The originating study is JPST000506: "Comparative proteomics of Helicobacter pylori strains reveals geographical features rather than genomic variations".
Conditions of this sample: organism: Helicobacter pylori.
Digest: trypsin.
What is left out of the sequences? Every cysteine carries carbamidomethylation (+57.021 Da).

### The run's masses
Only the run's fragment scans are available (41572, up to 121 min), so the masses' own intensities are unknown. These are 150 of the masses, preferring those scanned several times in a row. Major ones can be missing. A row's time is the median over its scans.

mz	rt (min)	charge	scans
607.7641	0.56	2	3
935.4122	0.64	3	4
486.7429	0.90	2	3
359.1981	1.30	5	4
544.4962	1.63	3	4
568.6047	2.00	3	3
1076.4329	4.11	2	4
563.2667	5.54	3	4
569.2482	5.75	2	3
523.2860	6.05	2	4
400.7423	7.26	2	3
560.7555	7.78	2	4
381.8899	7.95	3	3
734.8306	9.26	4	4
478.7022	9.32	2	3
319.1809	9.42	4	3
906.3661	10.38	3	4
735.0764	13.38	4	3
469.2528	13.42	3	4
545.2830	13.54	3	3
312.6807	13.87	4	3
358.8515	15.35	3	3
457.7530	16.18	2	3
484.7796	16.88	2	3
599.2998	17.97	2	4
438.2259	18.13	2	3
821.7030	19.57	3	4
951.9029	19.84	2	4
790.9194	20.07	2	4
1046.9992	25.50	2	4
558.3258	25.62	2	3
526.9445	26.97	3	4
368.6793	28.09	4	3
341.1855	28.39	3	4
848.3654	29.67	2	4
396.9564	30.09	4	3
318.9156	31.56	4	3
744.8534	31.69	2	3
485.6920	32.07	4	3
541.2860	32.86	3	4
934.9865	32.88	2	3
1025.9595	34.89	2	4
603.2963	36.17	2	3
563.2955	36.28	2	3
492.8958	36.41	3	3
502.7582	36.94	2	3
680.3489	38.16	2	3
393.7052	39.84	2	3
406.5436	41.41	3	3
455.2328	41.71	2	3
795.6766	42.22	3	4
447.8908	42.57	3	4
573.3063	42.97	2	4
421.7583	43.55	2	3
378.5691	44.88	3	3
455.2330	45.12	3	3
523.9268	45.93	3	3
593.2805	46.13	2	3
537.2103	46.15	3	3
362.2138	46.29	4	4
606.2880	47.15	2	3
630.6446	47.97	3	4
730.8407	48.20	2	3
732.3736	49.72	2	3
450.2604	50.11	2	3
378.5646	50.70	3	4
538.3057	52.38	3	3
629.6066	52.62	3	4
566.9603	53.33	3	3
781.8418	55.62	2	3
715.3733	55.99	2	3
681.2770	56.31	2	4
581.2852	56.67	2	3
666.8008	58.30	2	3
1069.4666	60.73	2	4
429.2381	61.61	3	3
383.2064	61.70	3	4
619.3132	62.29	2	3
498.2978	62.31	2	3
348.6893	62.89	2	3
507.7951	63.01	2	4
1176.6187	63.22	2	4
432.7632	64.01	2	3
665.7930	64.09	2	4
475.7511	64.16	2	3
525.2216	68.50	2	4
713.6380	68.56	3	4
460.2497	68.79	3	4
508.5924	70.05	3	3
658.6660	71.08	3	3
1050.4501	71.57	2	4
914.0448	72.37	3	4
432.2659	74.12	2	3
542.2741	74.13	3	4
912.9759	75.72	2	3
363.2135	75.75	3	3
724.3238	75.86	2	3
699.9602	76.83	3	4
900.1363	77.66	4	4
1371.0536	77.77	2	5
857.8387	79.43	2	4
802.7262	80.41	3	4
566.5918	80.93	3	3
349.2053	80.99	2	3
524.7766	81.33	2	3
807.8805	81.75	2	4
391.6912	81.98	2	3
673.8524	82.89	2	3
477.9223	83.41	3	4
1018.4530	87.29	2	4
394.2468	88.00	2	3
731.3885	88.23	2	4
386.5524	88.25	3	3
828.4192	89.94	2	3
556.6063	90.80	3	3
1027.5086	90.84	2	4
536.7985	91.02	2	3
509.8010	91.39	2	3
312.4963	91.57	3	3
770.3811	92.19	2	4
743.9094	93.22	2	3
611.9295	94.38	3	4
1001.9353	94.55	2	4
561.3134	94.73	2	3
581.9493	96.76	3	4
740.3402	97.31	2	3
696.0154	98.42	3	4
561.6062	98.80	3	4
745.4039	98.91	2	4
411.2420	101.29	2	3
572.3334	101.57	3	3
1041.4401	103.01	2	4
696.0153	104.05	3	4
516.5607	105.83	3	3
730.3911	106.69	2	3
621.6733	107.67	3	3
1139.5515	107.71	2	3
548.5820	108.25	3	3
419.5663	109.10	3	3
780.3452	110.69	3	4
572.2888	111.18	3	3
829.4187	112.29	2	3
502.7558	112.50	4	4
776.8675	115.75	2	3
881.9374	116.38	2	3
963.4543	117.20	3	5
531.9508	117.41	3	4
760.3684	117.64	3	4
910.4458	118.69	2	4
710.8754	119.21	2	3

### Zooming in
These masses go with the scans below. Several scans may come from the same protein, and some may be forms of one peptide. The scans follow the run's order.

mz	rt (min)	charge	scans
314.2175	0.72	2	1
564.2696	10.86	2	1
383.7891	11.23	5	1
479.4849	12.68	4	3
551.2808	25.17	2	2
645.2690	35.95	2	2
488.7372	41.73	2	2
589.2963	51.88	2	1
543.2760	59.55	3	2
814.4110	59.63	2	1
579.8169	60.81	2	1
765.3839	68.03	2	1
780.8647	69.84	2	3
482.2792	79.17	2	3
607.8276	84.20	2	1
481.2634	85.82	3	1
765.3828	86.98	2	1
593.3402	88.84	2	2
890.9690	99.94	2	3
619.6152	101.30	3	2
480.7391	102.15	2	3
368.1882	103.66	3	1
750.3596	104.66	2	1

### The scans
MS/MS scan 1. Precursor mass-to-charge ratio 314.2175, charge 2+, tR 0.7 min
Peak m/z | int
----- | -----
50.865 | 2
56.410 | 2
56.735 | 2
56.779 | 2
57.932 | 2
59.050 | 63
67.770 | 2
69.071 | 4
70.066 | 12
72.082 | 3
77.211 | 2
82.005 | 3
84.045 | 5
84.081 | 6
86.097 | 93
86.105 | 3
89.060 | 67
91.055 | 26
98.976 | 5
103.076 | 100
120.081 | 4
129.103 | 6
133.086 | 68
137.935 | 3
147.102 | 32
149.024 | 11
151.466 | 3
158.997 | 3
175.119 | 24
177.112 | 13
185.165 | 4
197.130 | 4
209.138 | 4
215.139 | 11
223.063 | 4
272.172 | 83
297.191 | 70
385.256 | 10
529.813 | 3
Ranked matches: unknown

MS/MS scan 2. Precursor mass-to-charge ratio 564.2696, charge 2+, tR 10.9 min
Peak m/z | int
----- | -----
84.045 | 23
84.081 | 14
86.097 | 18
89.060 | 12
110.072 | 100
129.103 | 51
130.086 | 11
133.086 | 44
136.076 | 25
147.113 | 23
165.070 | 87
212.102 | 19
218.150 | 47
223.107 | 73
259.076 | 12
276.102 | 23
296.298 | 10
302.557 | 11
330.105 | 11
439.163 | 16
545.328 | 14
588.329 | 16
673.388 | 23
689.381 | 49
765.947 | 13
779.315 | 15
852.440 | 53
Ranked matches:
#1 M[Oxidation]QYTADAIAK (90%)
From: Signal-transducing protein, histidine kinase (EGM89_06955, A0AB74KKV2)
Assigned peaks: imm(Q-NH3) (84.045) | imm(K-NH3) (84.081) | imm(L/I) (86.097) | y1-H2O (129.103) | y1-NH3 (130.086) | imm(Y) (136.076) | y1 (147.113) | b2-CH4SO (212.102) | y2 (218.150) | b2-NH3 (259.076) | b2 (276.102) | b3 (439.163) | y6 (588.329) | y7 (689.381) | y8 (852.440)

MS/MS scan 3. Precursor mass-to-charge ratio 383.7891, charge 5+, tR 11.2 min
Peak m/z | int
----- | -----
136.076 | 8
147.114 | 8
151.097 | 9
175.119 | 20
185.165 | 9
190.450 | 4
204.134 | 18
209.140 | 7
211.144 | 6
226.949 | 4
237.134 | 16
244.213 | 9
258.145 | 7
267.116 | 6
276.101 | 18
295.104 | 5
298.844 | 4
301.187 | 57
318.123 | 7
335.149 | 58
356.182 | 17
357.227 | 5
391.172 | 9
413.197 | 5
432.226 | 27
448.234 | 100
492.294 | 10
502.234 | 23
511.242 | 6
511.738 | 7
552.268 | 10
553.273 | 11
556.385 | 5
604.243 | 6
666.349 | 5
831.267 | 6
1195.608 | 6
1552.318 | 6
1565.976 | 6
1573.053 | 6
Ranked matches:
#1 HVHHTNAHSVM[Oxidation]SLLCR (90%)
From: Large ribosomal subunit protein bL35 (rpmI, P66269)
Assigned peaks: y1 (175.119) | a2 (209.140) | b2 (237.134) | y2-NH3 (318.123) | y2 (335.149) | b3-H2O (356.182) | y3 (448.234) | b9-H2O++ (502.234) | b10-NH3++ (552.268)

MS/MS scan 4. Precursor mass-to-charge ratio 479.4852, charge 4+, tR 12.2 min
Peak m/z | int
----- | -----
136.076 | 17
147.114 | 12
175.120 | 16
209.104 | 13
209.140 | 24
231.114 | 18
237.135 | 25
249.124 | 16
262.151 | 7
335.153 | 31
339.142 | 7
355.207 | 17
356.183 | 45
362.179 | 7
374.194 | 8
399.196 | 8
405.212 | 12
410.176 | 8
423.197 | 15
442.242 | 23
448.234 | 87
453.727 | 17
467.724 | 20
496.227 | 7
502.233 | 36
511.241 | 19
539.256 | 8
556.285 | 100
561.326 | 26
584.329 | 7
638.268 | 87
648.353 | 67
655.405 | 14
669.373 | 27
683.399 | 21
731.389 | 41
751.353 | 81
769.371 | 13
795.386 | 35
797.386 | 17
Same neutral mass as scan 3, in a different charge state. Recurring here: that scan's b2, y1, y2 and y3.
Ranked matches:
#1 HVHHTNAHSVM[Oxidation]SLLCR (99%)
From: Large ribosomal subunit protein bL35 (rpmI, P66269)
Assigned peaks: y1 (175.120) | internal AH (209.104) | a2 (209.140) | b2 (237.135) | y2 (335.153) | b3-H2O (356.183) | b3 (374.194) | b7++ (399.196) | internal NAHS (410.176) | b11+++ (423.197) | y3 (448.234) | b8++ (467.724) | b9-H2O++ (502.233) | b9++ (511.241) | y4 (561.326) | y5 (648.353) | y6-CH4SO (731.389) | y6 (795.386) | b7 (797.386)

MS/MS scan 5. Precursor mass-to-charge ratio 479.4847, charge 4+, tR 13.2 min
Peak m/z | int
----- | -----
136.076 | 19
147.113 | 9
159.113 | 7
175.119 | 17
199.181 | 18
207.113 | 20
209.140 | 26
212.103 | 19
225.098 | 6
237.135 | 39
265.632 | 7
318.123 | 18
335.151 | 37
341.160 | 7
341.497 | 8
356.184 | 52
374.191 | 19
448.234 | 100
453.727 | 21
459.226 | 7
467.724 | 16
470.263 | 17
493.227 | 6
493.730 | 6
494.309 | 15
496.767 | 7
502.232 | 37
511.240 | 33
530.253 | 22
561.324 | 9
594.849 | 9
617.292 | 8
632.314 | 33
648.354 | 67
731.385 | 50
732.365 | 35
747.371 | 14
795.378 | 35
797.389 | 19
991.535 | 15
Same neutral mass as scan 3, at another charge, but 2 min later. The peaks in common include scan 3's b2, y1, y2 and y3.
Ranked matches:
#1 HVHHTNAHSVM[Oxidation]SLLCR (99%)
From: Large ribosomal subunit protein bL35 (rpmI, P66269)
Assigned peaks: y1 (175.119) | a2 (209.140) | internal HS (225.098) | b2 (237.135) | y2-NH3 (318.123) | y2 (335.151) | b9+++ (341.160) | b9+++ 13C (341.497) | b3-H2O (356.184) | b3 (374.191) | y3 (448.234) | b8++ (467.724) | b9-H2O++ (502.232) | b9++ (511.240) | y4 (561.324) | y5 (648.354) | y6-CH4SO (731.385) | y6 (795.378) | b7 (797.389)

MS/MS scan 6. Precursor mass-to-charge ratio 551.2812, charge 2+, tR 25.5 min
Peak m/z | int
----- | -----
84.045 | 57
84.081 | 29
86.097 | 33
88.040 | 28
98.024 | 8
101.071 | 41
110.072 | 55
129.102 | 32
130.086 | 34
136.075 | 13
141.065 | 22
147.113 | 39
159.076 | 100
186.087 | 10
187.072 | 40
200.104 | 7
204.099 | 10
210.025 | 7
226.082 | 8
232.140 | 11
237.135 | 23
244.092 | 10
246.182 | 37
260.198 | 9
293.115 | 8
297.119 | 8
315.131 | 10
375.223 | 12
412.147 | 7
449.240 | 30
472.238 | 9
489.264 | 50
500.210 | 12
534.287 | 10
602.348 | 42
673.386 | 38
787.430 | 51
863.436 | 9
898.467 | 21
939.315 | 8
Ranked matches:
#1 DAQNALNEVK (99%)
From: Outer inflammatory protein (oipA, A0A387K2Z0)
Assigned peaks: imm(E-H2O) (84.045) | imm(K-NH3) (84.081) | imm(L/I) (86.097) | a1 (88.040) | imm(Q) (101.071) | y1-H2O (129.102) | y1-NH3 (130.086) | y1 (147.113) | a2 (159.076) | internal NA (186.087) | b2 (187.072) | internal AQ (200.104) | internal NE-H2O (226.082) | internal NE (244.092) | y2 (246.182) | b3-H2O (297.119) | b3 (315.131) | y3 (375.223) | b4-NH3 (412.147) | y8-H2O++ (449.240) | y4-NH3 (472.238) | y4 (489.264) | b5 (500.210) | y5 (602.348) | y6 (673.386) | y7 (787.430) | y8-NH3 (898.467)

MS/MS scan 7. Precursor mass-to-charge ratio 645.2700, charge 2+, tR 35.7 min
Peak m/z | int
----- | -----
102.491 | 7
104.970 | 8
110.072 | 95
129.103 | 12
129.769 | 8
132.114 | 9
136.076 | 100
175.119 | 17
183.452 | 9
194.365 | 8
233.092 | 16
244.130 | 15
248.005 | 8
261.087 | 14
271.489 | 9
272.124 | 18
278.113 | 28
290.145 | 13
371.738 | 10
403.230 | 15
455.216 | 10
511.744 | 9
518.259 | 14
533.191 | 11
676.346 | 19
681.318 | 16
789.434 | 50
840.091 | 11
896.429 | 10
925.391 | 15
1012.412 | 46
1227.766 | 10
Ranked matches:
#1 YNSDEYDIDR (99%)
From: a variant or close relative of Outer inflammatory protein (oipA, A0A387K2Z0)
Assigned peaks: imm(Y) (136.076) | y1 (175.119) | b2-NH3 (261.087) | b2 (278.113) | y2 (290.145) | y3 (403.230) | y4 (518.259) | y5 (681.318) | y7 (925.391) | y8 (1012.412)

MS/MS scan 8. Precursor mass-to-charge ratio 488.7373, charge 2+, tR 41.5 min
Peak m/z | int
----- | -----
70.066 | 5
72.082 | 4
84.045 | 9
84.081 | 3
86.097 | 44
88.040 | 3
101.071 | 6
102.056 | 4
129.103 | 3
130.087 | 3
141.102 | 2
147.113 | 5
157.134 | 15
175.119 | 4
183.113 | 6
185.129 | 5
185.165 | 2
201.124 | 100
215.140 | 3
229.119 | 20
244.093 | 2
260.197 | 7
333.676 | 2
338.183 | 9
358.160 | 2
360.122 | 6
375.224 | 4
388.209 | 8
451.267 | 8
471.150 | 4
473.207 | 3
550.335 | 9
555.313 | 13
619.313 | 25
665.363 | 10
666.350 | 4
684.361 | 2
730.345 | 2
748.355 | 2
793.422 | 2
Ranked matches:
#1 DLEPM[Oxidation]DLK (99%)
From: Cytochrome C (C2842_07985, A0A1Q2S621)
Assigned peaks: imm(P) (70.066) | imm(E-H2O) (84.045) | imm(K-NH3) (84.081) | imm(L/I) (86.097) | a1 (88.040) | imm(E) (102.056) | y1-H2O (129.103) | y1-NH3 (130.087) | y1 (147.113) | a2 (201.124) | b2 (229.119) | y2 (260.197) | b3 (358.160) | internal PM[Oxidation]D (360.122) | y3 (375.224) | internal PM[Oxidation]DL (473.207) | y5-CH4SO (555.313) | y5 (619.313) | y6-CH4SO (684.361) | y6-H2O (730.345) | y6 (748.355)
Likely co-fragmented peptide: LAQDVIYR (2+), giving y1 (175.119) | b2 (185.129) | y2 (338.183) | y3 (451.267) | y4 (550.335) | y5 (665.363) | y6 (793.422)

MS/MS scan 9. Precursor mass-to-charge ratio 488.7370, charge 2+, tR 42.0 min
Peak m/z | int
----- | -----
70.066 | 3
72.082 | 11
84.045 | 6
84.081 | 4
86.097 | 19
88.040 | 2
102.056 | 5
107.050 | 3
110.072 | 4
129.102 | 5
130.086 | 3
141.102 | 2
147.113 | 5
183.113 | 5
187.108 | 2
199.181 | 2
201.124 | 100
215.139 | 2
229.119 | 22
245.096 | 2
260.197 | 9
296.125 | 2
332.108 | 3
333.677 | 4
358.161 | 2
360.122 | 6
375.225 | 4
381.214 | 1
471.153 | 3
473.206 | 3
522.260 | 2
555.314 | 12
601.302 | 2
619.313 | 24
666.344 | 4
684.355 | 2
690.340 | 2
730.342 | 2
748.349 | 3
The same precursor as scan 8. Shared peaks include that scan's b2, b3, y1, y2, y3, y5 and y6.
Ranked matches:
#1 DLEPM[Oxidation]DLK (99%)
From: Cytochrome C (C2842_07985, A0A1Q2S621)
Assigned peaks: imm(P) (70.066) | imm(E-H2O) (84.045) | imm(K-NH3) (84.081) | imm(L/I) (86.097) | a1 (88.040) | imm(E) (102.056) | y1-H2O (129.102) | y1-NH3 (130.086) | y1 (147.113) | a2 (201.124) | b2 (229.119) | internal PM[Oxidation] (245.096) | y2 (260.197) | b3 (358.161) | internal PM[Oxidation]D (360.122) | y3 (375.225) | internal PM[Oxidation]DL (473.206) | y4 (522.260) | y5-CH4SO (555.314) | y5-H2O (601.302) | y5 (619.313) | y6-CH4SO (684.355) | y6-H2O (730.342) | y6 (748.349)

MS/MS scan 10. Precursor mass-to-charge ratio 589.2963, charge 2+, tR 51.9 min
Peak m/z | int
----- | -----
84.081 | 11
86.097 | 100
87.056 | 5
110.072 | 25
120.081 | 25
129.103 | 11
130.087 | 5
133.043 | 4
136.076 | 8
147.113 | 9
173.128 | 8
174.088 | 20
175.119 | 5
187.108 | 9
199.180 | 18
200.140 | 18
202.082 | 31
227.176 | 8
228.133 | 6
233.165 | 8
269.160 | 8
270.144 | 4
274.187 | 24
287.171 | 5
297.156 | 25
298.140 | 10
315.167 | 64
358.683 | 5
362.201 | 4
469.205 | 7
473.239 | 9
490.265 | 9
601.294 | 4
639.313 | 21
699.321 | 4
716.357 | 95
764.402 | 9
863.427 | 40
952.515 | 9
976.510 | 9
Ranked matches:
#1 NSLFPEQNTK (99%)
From: Outer inflammatory protein (oipA, A0A387K2Z0)
Assigned peaks: imm(K-NH3) (84.081) | imm(L/I) (86.097) | a1 (87.056) | imm(F) (120.081) | y1-H2O (129.103) | y1-NH3 (130.087) | y1 (147.113) | a2 (174.088) | b2 (202.082) | a3 (287.171) | b3-H2O (297.156) | b3-NH3 (298.140) | b3 (315.167) | y6++ (358.683) | y3 (362.201) | internal PEQN (469.205) | y4-NH3 (473.239) | y4 (490.265) | y5-H2O (601.294) | y6 (716.357) | y7 (863.427) | y8 (976.510)

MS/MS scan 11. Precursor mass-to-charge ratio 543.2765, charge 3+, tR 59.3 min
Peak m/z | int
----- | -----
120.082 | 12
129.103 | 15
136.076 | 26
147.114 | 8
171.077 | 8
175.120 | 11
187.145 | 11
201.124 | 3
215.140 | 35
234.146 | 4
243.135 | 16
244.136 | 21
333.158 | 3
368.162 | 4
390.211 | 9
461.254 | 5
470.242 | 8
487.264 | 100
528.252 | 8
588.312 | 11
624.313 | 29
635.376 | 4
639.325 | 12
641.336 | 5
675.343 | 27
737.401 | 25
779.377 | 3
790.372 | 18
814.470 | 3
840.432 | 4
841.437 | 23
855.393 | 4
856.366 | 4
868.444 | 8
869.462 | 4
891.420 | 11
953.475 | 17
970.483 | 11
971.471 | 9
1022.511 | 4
Ranked matches:
#1 KQGFYLTDSTPTNR (99%)
From: Signal-transducing protein, histidine kinase (EGM89_06955, A0AB74KKV2)
Assigned peaks: imm(F) (120.082) | imm(Y) (136.076) | y1 (175.120) | internal LT-CO (187.145) | internal LT (215.140) | y4++ (244.136) | internal QGF (333.158) | internal GFY (368.162) | y3 (390.211) | b4 (461.254) | y4-NH3 (470.242) | y4 (487.264) | y5 (588.312) | b5 (624.313) | y6 (675.343) | b6 (737.401) | y7 (790.372) | y8 (891.420) | b8 (953.475)

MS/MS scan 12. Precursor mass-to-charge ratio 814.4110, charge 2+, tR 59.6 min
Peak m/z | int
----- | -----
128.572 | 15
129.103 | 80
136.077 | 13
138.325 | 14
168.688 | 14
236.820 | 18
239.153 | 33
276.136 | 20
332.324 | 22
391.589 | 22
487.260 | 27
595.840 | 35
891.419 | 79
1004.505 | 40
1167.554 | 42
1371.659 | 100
Ranked matches:
#1 KQGFYLTDSTPTNR (90%)
From: Signal-transducing protein, histidine kinase (EGM89_06955, A0AB74KKV2)
Assigned peaks: imm(Y) (136.077) | b2-H2O (239.153) | y4 (487.260) | y8 (891.419) | y9 (1004.505) | y12 (1371.659)

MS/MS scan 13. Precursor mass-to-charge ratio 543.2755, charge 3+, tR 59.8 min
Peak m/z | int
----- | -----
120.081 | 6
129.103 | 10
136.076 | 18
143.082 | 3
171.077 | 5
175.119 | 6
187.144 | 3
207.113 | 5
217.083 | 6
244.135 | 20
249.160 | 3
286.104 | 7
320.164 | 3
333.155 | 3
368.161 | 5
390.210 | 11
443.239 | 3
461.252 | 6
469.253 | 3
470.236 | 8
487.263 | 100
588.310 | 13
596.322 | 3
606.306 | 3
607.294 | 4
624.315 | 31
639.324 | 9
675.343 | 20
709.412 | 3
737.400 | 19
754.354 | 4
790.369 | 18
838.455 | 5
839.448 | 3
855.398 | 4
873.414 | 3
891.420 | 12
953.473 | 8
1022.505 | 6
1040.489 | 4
The same precursor as scan 11. Recurring here: that scan's y1, y3, y4, y4++, y5, y6, y7 and y8.
Ranked matches:
#1 KQGFYLTDSTPTNR (99%)
From: Signal-transducing protein, histidine kinase (EGM89_06955, A0AB74KKV2)
Assigned peaks: imm(F) (120.081) | imm(Y) (136.076) | y1 (175.119) | internal TD (217.083) | y4++ (244.135) | internal QGF (333.155) | internal GFY (368.161) | y3 (390.210) | b4-H2O (443.239) | b4 (461.252) | y4-H2O (469.253) | y4-NH3 (470.236) | y4 (487.263) | y5 (588.310) | a5 (596.322) | b5-H2O (606.306) | b5-NH3 (607.294) | b5 (624.315) | y6 (675.343) | b6 (737.400) | y7 (790.369) | b7 (838.455) | y8-H2O (873.414) | y8 (891.420) | b8 (953.473) | b9-H2O (1022.505)

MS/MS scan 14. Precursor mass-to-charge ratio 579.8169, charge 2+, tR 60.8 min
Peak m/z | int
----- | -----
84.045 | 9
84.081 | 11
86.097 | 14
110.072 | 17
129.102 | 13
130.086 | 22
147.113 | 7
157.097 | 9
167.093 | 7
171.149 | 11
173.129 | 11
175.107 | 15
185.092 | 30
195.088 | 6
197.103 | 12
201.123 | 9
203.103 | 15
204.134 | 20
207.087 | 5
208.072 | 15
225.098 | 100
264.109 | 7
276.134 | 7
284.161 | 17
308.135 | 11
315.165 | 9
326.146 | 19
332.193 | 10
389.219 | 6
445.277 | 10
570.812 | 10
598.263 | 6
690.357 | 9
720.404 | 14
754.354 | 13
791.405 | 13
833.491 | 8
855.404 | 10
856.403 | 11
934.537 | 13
Ranked matches:
#1 SHTIFQLQGK (99%)
From: Outer inflammatory protein (oipA, A0A387K2Z0)
Assigned peaks: imm(Q-NH3) (84.045) | imm(K-NH3) (84.081) | imm(L/I) (86.097) | imm(H) (110.072) | y1-H2O (129.102) | y1-NH3 (130.086) | y1 (147.113) | a2 (197.103) | y2 (204.134) | b2-H2O (207.087) | b2 (225.098) | internal FQ (276.134) | b3-H2O (308.135) | y3-NH3 (315.165) | b3 (326.146) | y3 (332.193) | internal IFQ (389.219) | y4 (445.277) | parent-H2O++ (570.812) | y6 (720.404) | y7 (833.491) | y8 (934.537)

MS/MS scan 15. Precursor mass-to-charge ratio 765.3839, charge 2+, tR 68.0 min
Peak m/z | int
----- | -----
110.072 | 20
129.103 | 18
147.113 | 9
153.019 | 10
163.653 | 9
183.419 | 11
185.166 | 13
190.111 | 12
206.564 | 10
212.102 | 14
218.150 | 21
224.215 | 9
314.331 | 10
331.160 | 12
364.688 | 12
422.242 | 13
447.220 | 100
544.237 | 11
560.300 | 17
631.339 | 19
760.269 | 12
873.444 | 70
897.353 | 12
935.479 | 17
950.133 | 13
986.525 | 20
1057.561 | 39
Ranked matches:
#1 ASAENALNQAIDNAK (99%)
From: Outer inflammatory protein (oipA, A0A387K2Z0) (or a close relative)
Assigned peaks: y1-H2O (129.103) | y1 (147.113) | b3-H2O (212.102) | y2 (218.150) | y4 (447.220) | b6 (544.237) | y5 (560.300) | y6 (631.339) | y8 (873.444) | y9 (986.525) | y10 (1057.561)

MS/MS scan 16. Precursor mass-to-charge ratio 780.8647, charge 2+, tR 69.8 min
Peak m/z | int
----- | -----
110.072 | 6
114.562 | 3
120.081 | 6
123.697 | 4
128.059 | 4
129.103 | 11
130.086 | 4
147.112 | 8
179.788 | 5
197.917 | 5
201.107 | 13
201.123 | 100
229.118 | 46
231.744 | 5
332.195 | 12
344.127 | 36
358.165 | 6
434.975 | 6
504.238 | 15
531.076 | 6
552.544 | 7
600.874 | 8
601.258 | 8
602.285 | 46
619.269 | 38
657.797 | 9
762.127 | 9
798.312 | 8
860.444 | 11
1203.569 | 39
Compared with scan 8, the neutral mass is about 584.25 Da heavier. The peaks in common include scan 8's b2, b3 and y1. Shifted by that mass: scan 8's y5 to 1203.569 (y11 here).
Ranked matches:
#1 DLEPMDLKN[Deamidated]GDANK (99%)
From: Cytochrome C (C2842_07985, A0A1Q2S621)
Assigned peaks: y1-H2O (129.103) | y1-NH3 (130.086) | y1 (147.112) | a2 (201.123) | b2 (229.118) | y3 (332.195) | internal PMD (344.127) | b3 (358.165) | y5 (504.238) | y6-H2O (601.258) | y11++ (602.285) | y6 (619.269) | y12-H2O++ (657.797) | y8 (860.444) | y11 (1203.569)

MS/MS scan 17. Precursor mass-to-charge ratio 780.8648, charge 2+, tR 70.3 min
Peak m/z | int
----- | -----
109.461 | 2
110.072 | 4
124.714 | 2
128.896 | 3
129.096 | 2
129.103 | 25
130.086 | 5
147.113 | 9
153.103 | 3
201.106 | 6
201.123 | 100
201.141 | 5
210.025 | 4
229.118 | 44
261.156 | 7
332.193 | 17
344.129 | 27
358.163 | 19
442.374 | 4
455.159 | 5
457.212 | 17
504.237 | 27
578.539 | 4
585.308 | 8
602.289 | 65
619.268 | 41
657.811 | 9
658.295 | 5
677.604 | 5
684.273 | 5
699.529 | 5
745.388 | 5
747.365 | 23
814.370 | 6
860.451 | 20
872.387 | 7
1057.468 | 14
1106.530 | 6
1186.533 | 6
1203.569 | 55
Same precursor as scan 16. The peaks in common include scan 16's b3, y1, y3, y5, y6, y8, y11 and y11++.
Ranked matches:
#1 DLEPMDLKN[Deamidated]GDANK (98%)
From: Cytochrome C (C2842_07985, A0A1Q2S621)
Assigned peaks: y1-H2O (129.103) | y1-NH3 (130.086) | y1 (147.113) | a2 (201.123) | b2 (229.118) | y2 (261.156) | y3 (332.193) | internal PMD (344.129) | b3 (358.163) | internal PMDL (457.212) | y5 (504.237) | internal PMDLK (585.308) | y11++ (602.289) | y6 (619.268) | y12-H2O++ (657.811) | y12-NH3++ (658.295) | y7 (747.365) | b7 (814.370) | y8 (860.451) | y10 (1106.530) | y11-NH3 (1186.533) | y11 (1203.569)

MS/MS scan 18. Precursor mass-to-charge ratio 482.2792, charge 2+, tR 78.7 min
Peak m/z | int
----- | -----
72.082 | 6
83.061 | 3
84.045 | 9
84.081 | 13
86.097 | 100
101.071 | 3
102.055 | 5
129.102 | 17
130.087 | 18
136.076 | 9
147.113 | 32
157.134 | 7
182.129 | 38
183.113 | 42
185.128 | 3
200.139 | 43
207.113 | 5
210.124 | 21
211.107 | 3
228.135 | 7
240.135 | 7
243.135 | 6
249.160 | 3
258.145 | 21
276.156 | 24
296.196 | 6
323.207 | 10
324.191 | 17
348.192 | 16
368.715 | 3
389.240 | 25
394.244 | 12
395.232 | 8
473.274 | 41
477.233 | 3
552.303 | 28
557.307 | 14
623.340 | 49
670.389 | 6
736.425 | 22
Ranked matches:
#1 QVIAYLEK (99%)
From: Cytochrome C (C2842_07985, A0A1Q2S621)
Assigned peaks: imm(V) (72.082) | imm(E-H2O) (84.045) | imm(K-NH3) (84.081) | imm(L/I) (86.097) | a1 (101.071) | imm(E) (102.055) | y1-H2O (129.102) | y1-NH3 (130.087) | imm(Y) (136.076) | y1 (147.113) | internal IA-CO (157.134) | internal IA (185.128) | a2 (200.139) | b2-H2O (210.124) | b2-NH3 (211.107) | b2 (228.135) | internal LE (243.135) | y2-H2O (258.145) | y2 (276.156) | b3-H2O (323.207) | b3-NH3 (324.191) | internal IAY (348.192) | y6++ (368.715) | y3 (389.240) | b4-H2O (394.244) | b4-NH3 (395.232) | parent-H2O++ (473.274) | internal AYLE (477.233) | y4 (552.303) | b5-H2O (557.307) | y5 (623.340) | b6-H2O (670.389) | y6 (736.425)

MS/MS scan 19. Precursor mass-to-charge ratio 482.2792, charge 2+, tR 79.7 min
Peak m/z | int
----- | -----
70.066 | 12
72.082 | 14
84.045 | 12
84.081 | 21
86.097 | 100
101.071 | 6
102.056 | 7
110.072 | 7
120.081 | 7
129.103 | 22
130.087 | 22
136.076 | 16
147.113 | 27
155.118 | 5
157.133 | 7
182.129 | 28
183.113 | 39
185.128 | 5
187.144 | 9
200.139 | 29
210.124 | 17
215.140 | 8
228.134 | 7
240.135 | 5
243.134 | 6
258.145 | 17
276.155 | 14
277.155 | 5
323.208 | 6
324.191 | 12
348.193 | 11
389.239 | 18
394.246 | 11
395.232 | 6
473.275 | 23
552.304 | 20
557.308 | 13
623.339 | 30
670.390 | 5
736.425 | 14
Same precursor as scan 18. Recurring here: scan 18's b2, y1, y2, y3, y4, y5 and y6.
Ranked matches:
#1 QVIAYLEK (99%)
From: Cytochrome C (C2842_07985, A0A1Q2S621)
Assigned peaks: imm(V) (72.082) | imm(E-H2O) (84.045) | imm(K-NH3) (84.081) | imm(L/I) (86.097) | a1 (101.071) | imm(E) (102.056) | y1-H2O (129.103) | y1-NH3 (130.087) | imm(Y) (136.076) | y1 (147.113) | internal IA-CO (157.133) | internal IA (185.128) | a2 (200.139) | b2-H2O (210.124) | internal LE-CO (215.140) | b2 (228.134) | internal LE (243.134) | y2-H2O (258.145) | y2 (276.155) | internal YL (277.155) | b3-H2O (323.208) | b3-NH3 (324.191) | internal IAY (348.193) | y3 (389.239) | b4-H2O (394.246) | b4-NH3 (395.232) | parent-H2O++ (473.275) | y4 (552.304) | b5-H2O (557.308) | y5 (623.339) | b6-H2O (670.390) | y6 (736.425)

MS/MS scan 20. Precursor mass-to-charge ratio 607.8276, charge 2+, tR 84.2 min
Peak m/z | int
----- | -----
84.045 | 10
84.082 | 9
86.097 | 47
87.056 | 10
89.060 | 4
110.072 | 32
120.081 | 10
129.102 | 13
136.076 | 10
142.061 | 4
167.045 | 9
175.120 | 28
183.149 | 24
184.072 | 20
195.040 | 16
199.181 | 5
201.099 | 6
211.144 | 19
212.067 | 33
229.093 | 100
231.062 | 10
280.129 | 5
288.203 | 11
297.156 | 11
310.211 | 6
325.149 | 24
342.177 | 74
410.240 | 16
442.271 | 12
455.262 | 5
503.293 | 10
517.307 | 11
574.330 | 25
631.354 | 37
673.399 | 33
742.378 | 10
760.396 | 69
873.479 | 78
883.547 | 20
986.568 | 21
Ranked matches:
#1 NNLLENTQIR (99%)
From: Signal-transducing protein, histidine kinase (EGM89_06955, A0AB74KKV2)
Assigned peaks: imm(E-H2O) (84.045) | imm(L/I) (86.097) | a1 (87.056) | y1 (175.120) | a2 (201.099) | b2-NH3 (212.067) | b2 (229.093) | y2 (288.203) | b3-NH3 (325.149) | b3 (342.177) | b4 (455.262) | y4 (517.307) | y5 (631.354) | y6-H2O (742.378) | y6 (760.396) | y7 (873.479) | y8 (986.568)

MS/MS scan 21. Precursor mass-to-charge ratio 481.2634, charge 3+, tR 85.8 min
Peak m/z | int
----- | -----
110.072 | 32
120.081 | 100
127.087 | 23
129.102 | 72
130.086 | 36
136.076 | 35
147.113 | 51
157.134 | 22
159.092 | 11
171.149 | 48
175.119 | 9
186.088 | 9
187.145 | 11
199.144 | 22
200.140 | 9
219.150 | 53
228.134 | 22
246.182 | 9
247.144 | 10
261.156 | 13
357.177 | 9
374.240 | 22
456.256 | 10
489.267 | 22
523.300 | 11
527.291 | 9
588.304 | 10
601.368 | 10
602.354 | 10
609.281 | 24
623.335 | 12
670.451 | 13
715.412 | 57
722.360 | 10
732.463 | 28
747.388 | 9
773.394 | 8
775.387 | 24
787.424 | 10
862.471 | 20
Relative to scan 6, the neutral mass is about 340.22 Da heavier. The peaks in common include scan 6's y1, y2, y4, y5 and y7. Shifted by that mass: scan 6's b2 to 527.291 (b5 here).
Ranked matches:
#1 AIRDAQNALNEVK (98%)
From: Outer inflammatory protein (oipA, A0A387K2Z0)
Assigned peaks: y1-H2O (129.102) | y1-NH3 (130.086) | y1 (147.113) | a2 (157.134) | y2 (246.182) | b4 (456.256) | y4 (489.267) | b5 (527.291) | y5 (602.354) | y7 (787.424)

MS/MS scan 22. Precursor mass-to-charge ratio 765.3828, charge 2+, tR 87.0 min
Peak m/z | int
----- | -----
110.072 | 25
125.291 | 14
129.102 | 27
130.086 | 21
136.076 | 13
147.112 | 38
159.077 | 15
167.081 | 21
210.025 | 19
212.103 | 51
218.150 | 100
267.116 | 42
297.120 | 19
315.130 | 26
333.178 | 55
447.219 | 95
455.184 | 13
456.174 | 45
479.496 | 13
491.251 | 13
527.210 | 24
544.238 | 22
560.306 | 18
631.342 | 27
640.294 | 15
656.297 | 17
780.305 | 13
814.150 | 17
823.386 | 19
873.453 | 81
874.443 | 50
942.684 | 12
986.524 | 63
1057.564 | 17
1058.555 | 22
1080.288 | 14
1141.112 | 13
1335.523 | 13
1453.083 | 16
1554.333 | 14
The same precursor as scan 15, but 19 min later. Recurring here: that scan's y1, y2, y4, y5, y6, y8, y9 and y10.
Ranked matches:
#1 ASAENALNQAIDNAK (98%)
From: Outer inflammatory protein (oipA, A0A387K2Z0) (or a close relative)
Assigned peaks: y1-H2O (129.102) | y1-NH3 (130.086) | y1 (147.112) | b2 (159.077) | b3-H2O (212.103) | y2 (218.150) | internal AEN-H2O (297.120) | internal AEN (315.130) | y4 (447.219) | b5-H2O (455.184) | b5-NH3 (456.174) | b6-NH3 (527.210) | b6 (544.238) | y5 (560.306) | y6 (631.342) | b7-NH3 (640.294) | y8 (873.453) | y9 (986.524) | y10 (1057.564)

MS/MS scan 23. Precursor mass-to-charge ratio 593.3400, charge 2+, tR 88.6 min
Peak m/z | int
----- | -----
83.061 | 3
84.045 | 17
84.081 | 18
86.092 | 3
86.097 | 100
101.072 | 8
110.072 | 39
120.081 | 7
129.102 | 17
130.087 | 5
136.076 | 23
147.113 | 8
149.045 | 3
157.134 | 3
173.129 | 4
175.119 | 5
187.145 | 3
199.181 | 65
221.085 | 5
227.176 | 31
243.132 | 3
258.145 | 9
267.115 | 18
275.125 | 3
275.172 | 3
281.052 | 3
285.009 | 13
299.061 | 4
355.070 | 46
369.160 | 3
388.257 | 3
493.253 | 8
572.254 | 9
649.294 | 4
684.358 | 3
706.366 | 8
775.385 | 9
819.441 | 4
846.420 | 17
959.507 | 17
Ranked matches:
#1 IIIAEEEIQK (65%)
#2 IIIAEEELQK (35%)
The sequence fits with Ile and with Leu.
From: Signal-transducing protein, histidine kinase (EGM89_06955, A0AB74KKV2)
Assigned peaks, assuming the first: imm(E-H2O) (84.045) | imm(K-NH3) (84.081) | imm(L/I) (86.097) | imm(Q) (101.072) | y1-H2O (129.102) | y1-NH3 (130.087) | y1 (147.113) | a2 (199.181) | b2 (227.176) | internal EI (243.132) | y2-NH3 (258.145) | y2 (275.172) | y3 (388.257) | y6 (775.385) | y7 (846.420) | y8 (959.507)

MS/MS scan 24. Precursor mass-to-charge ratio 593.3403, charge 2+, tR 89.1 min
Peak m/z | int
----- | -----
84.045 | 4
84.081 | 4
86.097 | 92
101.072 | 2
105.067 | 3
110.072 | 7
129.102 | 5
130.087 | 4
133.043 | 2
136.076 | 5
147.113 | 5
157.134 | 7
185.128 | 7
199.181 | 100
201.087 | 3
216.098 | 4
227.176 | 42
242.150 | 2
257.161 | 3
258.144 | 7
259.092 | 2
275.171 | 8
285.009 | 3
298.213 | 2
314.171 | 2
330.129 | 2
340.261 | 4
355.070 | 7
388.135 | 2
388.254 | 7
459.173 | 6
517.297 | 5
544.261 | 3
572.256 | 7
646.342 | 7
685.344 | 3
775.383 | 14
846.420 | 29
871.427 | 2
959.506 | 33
Ranked matches:
#1 IIIAEEEIQK (65%)
#2 IIIAEEELQK (35%)
The sequence fits with Ile and with Leu.
From: Signal-transducing protein, histidine kinase (EGM89_06955, A0AB74KKV2)
Assigned peaks, assuming the first: imm(E-H2O) (84.045) | imm(K-NH3) (84.081) | imm(L/I) (86.097) | imm(Q) (101.072) | y1-H2O (129.102) | y1-NH3 (130.087) | y1 (147.113) | internal IA-CO (157.134) | internal IA (185.128) | a2 (199.181) | internal AE (201.087) | b2 (227.176) | internal IQ (242.150) | y2-H2O (257.161) | y2-NH3 (258.144) | internal EE (259.092) | y2 (275.171) | internal IIA (298.213) | internal IAE (314.171) | internal AEE (330.129) | b3 (340.261) | internal EEE (388.135) | y3 (388.254) | internal AEEE (459.173) | y4 (517.297) | y5 (646.342) | y6 (775.383) | y7 (846.420) | y8 (959.506)

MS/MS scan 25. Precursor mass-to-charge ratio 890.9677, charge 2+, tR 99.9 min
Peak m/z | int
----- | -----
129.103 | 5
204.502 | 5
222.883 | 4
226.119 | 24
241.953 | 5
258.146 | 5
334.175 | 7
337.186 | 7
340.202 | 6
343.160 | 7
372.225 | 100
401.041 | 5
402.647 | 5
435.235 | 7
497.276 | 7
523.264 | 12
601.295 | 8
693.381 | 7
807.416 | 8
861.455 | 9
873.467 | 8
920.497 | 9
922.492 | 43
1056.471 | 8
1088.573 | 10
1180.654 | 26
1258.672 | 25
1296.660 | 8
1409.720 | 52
Ranked matches:
#1 AKGEHGLNIFINDPQK (90%)
From: Cytochrome C (C2842_07985, A0A1Q2S621)
Assigned peaks: y1-H2O (129.103) | internal PQ (226.119) | y2-NH3 (258.146) | internal IND (343.160) | y3 (372.225) | b5 (523.264) | y5 (601.295) | b7 (693.381) | b8 (807.416) | y7 (861.455) | b9 (920.497) | y9 (1088.573) | b11 (1180.654) | y11 (1258.672) | b13 (1409.720)

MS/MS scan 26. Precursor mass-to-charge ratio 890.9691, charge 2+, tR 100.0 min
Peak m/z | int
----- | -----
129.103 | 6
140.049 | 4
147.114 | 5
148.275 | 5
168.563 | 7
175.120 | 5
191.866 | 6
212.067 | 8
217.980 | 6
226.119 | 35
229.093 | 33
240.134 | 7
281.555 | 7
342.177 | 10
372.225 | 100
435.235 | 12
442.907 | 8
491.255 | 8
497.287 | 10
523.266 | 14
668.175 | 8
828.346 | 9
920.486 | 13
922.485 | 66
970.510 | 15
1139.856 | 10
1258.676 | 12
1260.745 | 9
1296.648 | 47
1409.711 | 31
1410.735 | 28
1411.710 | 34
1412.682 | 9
The same precursor as scan 25 and at about the same time. The peaks in common include that scan's b5, b9, b13, y3 and y11.
Ranked matches:
#1 AKGEHGLNIFINDPQK (90%)
From: Cytochrome C (C2842_07985, A0A1Q2S621)
Assigned peaks: y1-H2O (129.103) | y1 (147.114) | b3-NH3 (240.134) | y3 (372.225) | b5 (523.266) | b9 (920.486) | y11 (1258.676) | b13 (1409.711)

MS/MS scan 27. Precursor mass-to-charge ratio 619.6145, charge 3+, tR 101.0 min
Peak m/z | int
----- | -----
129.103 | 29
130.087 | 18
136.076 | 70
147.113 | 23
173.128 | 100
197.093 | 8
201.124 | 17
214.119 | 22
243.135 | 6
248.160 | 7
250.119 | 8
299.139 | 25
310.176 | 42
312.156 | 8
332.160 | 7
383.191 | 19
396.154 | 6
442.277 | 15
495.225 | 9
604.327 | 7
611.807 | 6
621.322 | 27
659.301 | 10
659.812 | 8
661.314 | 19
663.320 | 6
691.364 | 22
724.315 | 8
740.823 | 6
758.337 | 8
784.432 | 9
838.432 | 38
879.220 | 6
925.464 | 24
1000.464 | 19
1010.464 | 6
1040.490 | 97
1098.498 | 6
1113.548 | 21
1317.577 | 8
Ranked matches:
#1 VNYYSDNYGDKLDYK (90%)
From: Outer inflammatory protein (oipA, A0A387K2Z0)
Assigned peaks: y1-H2O (129.103) | y1-NH3 (130.087) | imm(Y) (136.076) | y1 (147.113) | b2-NH3 (197.093) | b2 (214.119) | y2 (310.176) | y11++ (659.301) | y12++ (740.823) | y7 (838.432) | y9-NH3 (1098.498) | y11 (1317.577)

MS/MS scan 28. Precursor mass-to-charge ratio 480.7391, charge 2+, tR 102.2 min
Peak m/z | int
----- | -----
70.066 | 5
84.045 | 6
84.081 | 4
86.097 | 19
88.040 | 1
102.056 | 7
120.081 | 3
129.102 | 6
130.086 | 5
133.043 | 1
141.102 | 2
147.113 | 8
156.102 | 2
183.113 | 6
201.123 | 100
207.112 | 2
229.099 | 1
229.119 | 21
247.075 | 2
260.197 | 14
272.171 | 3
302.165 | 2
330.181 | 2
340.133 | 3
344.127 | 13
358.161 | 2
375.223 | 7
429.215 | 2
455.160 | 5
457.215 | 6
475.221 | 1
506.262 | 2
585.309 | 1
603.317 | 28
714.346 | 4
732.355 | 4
Against scan 9, the neutral mass is about 16.00 Da lighter. Shared peaks include scan 9's b2, b3, y1, y2 and y3. Moved by the same mass: that scan's y4 to 506.262, y5 to 603.317, y6 to 732.355.
Ranked matches:
#1 DLEPMDLK (99%)
From: Cytochrome C (C2842_07985, A0A1Q2S621)
Assigned peaks: imm(P) (70.066) | imm(E-H2O) (84.045) | imm(K-NH3) (84.081) | imm(L/I) (86.097) | a1 (88.040) | imm(E) (102.056) | y1-H2O (129.102) | y1-NH3 (130.086) | y1 (147.113) | a2 (201.123) | internal PM (229.099) | b2 (229.119) | internal MD (247.075) | y2 (260.197) | y5++ (302.165) | internal PMD (344.127) | b3 (358.161) | y3 (375.223) | internal PMDL (457.215) | y4 (506.262) | y5-H2O (585.309) | y5 (603.317) | y6-H2O (714.346) | y6 (732.355)

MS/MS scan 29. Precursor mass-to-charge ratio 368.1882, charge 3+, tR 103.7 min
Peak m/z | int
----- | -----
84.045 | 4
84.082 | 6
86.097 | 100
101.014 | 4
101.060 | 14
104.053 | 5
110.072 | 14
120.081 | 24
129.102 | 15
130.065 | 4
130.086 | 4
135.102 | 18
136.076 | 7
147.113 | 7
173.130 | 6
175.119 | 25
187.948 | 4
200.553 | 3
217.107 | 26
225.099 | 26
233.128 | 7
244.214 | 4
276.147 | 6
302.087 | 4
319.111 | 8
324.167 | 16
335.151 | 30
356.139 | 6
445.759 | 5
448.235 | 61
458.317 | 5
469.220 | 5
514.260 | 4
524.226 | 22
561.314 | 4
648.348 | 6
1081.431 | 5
Relative to scan 3, the neutral mass is about 812.37 Da lighter. Shared peaks include scan 3's y1, y2 and y3.
Ranked matches:
#1 HSVMSLLCR (99%)
From: Large ribosomal subunit protein bL35 (rpmI, P66269)
Assigned peaks: imm(L/I) (86.097) | imm(M) (104.053) | imm(H) (110.072) | y1 (175.119) | b2 (225.099) | b3 (324.167) | y2 (335.151) | y3 (448.235) | b5-H2O (524.226) | y4 (561.314) | y5 (648.348)

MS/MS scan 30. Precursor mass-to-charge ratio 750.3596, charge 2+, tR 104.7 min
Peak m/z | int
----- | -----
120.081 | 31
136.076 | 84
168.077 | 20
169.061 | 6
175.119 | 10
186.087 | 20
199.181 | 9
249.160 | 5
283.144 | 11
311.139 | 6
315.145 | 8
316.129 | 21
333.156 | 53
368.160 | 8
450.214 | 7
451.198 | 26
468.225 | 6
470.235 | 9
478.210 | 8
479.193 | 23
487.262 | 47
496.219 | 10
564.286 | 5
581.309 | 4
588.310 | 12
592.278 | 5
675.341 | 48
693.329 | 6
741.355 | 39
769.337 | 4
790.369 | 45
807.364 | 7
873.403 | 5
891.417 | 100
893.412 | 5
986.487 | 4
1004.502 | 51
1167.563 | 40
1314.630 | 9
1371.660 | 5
Relative to scan 13, the neutral mass is about 128.10 Da lighter. Recurring here: that scan's y1, y4, y5, y6, y7 and y8. Moved by the same mass: that scan's b4 to 333.156 (b3 here), b5 to 496.219 (b4 here).
Ranked matches:
#1 QGFYLTDSTPTNR (99%)
From: Signal-transducing protein, histidine kinase (EGM89_06955, A0AB74KKV2)
Assigned peaks: imm(F) (120.081) | imm(Y) (136.076) | b2-H2O (168.077) | b2-NH3 (169.061) | y1 (175.119) | b2 (186.087) | internal FY-CO (283.144) | internal FY (311.139) | b3-H2O (315.145) | b3-NH3 (316.129) | b3 (333.156) | internal GFY (368.160) | a4 (468.225) | y4-NH3 (470.235) | b4-H2O (478.210) | b4-NH3 (479.193) | y4 (487.262) | b4 (496.219) | y5 (588.310) | b5-NH3 (592.278) | y6 (675.341) | b6-NH3 (693.329) | parent-H2O++ (741.355) | y7 (790.369) | b7-H2O (807.364) | y8-H2O (873.403) | y8 (891.417) | y9-H2O (986.487) | y9 (1004.502) | y10 (1167.563) | y11 (1314.630) | y12 (1371.660)

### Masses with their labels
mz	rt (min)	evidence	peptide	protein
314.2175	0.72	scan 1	not assigned	-
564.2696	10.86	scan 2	M[Oxidation]QYTADAIAK	Signal-transducing protein, histidine kinase (A0AB74KKV2)
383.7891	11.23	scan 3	HVHHTNAHSVM[Oxidation]SLLCR	rpmI
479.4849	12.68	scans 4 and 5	HVHHTNAHSVM[Oxidation]SLLCR	rpmI
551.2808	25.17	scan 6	DAQNALNEVK	oipA
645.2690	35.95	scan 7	YNSDEYDIDR	a variant or close relative of oipA
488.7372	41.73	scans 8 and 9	DLEPM[Oxidation]DLK	Cytochrome C (A0A1Q2S621)
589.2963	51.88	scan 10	NSLFPEQNTK	oipA
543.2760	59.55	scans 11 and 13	KQGFYLTDSTPTNR	Signal-transducing protein, histidine kinase (A0AB74KKV2)
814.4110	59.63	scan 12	KQGFYLTDSTPTNR	Signal-transducing protein, histidine kinase (A0AB74KKV2)
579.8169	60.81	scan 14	SHTIFQLQGK	oipA
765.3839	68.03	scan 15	ASAENALNQAIDNAK	oipA (or a close relative)
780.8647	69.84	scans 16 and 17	DLEPMDLKN[Deamidated]GDANK	Cytochrome C (A0A1Q2S621)
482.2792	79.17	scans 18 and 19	QVIAYLEK	Cytochrome C (A0A1Q2S621)
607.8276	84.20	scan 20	NNLLENTQIR	Signal-transducing protein, histidine kinase (A0AB74KKV2)
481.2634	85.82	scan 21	AIRDAQNALNEVK	oipA
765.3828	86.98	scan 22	ASAENALNQAIDNAK	oipA (or a close relative)
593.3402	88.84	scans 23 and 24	IIIAEEEIQK (I or L uncertain)	Signal-transducing protein, histidine kinase (A0AB74KKV2)
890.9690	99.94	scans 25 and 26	AKGEHGLNIFINDPQK	Cytochrome C (A0A1Q2S621)
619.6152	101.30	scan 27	VNYYSDNYGDKLDYK	oipA
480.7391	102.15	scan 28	DLEPMDLK	Cytochrome C (A0A1Q2S621)
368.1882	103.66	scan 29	HSVMSLLCR	rpmI
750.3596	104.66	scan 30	QGFYLTDSTPTNR	Signal-transducing protein, histidine kinase (A0AB74KKV2)

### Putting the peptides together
- Scans 2, 11, 12, 13, 20, 23, 24 and 30: 5 peptides of Signal-transducing protein, histidine kinase (EGM89_06955, A0AB74KKV2). These scans cover residues 34-53, 115-128 and 134-143 of its 176 residues.
- Scans 3, 4, 5 and 29: 2 peptides of Large ribosomal subunit protein bL35 (rpmI, P66269). These scans cover residues 48-63 of its 64 residues.
- Scans 6, 7, 10, 14, 15, 21, 22 and 27: 7 peptides of Outer inflammatory protein (oipA, A0A387K2Z0) or of its close relatives.
- Scans 8, 9, 16, 17, 18, 19, 25, 26 and 28: 4 peptides of Cytochrome C (C2842_07985, A0A1Q2S621). These scans cover residues 42-55, 205-220 and 239-246 of its 285 residues.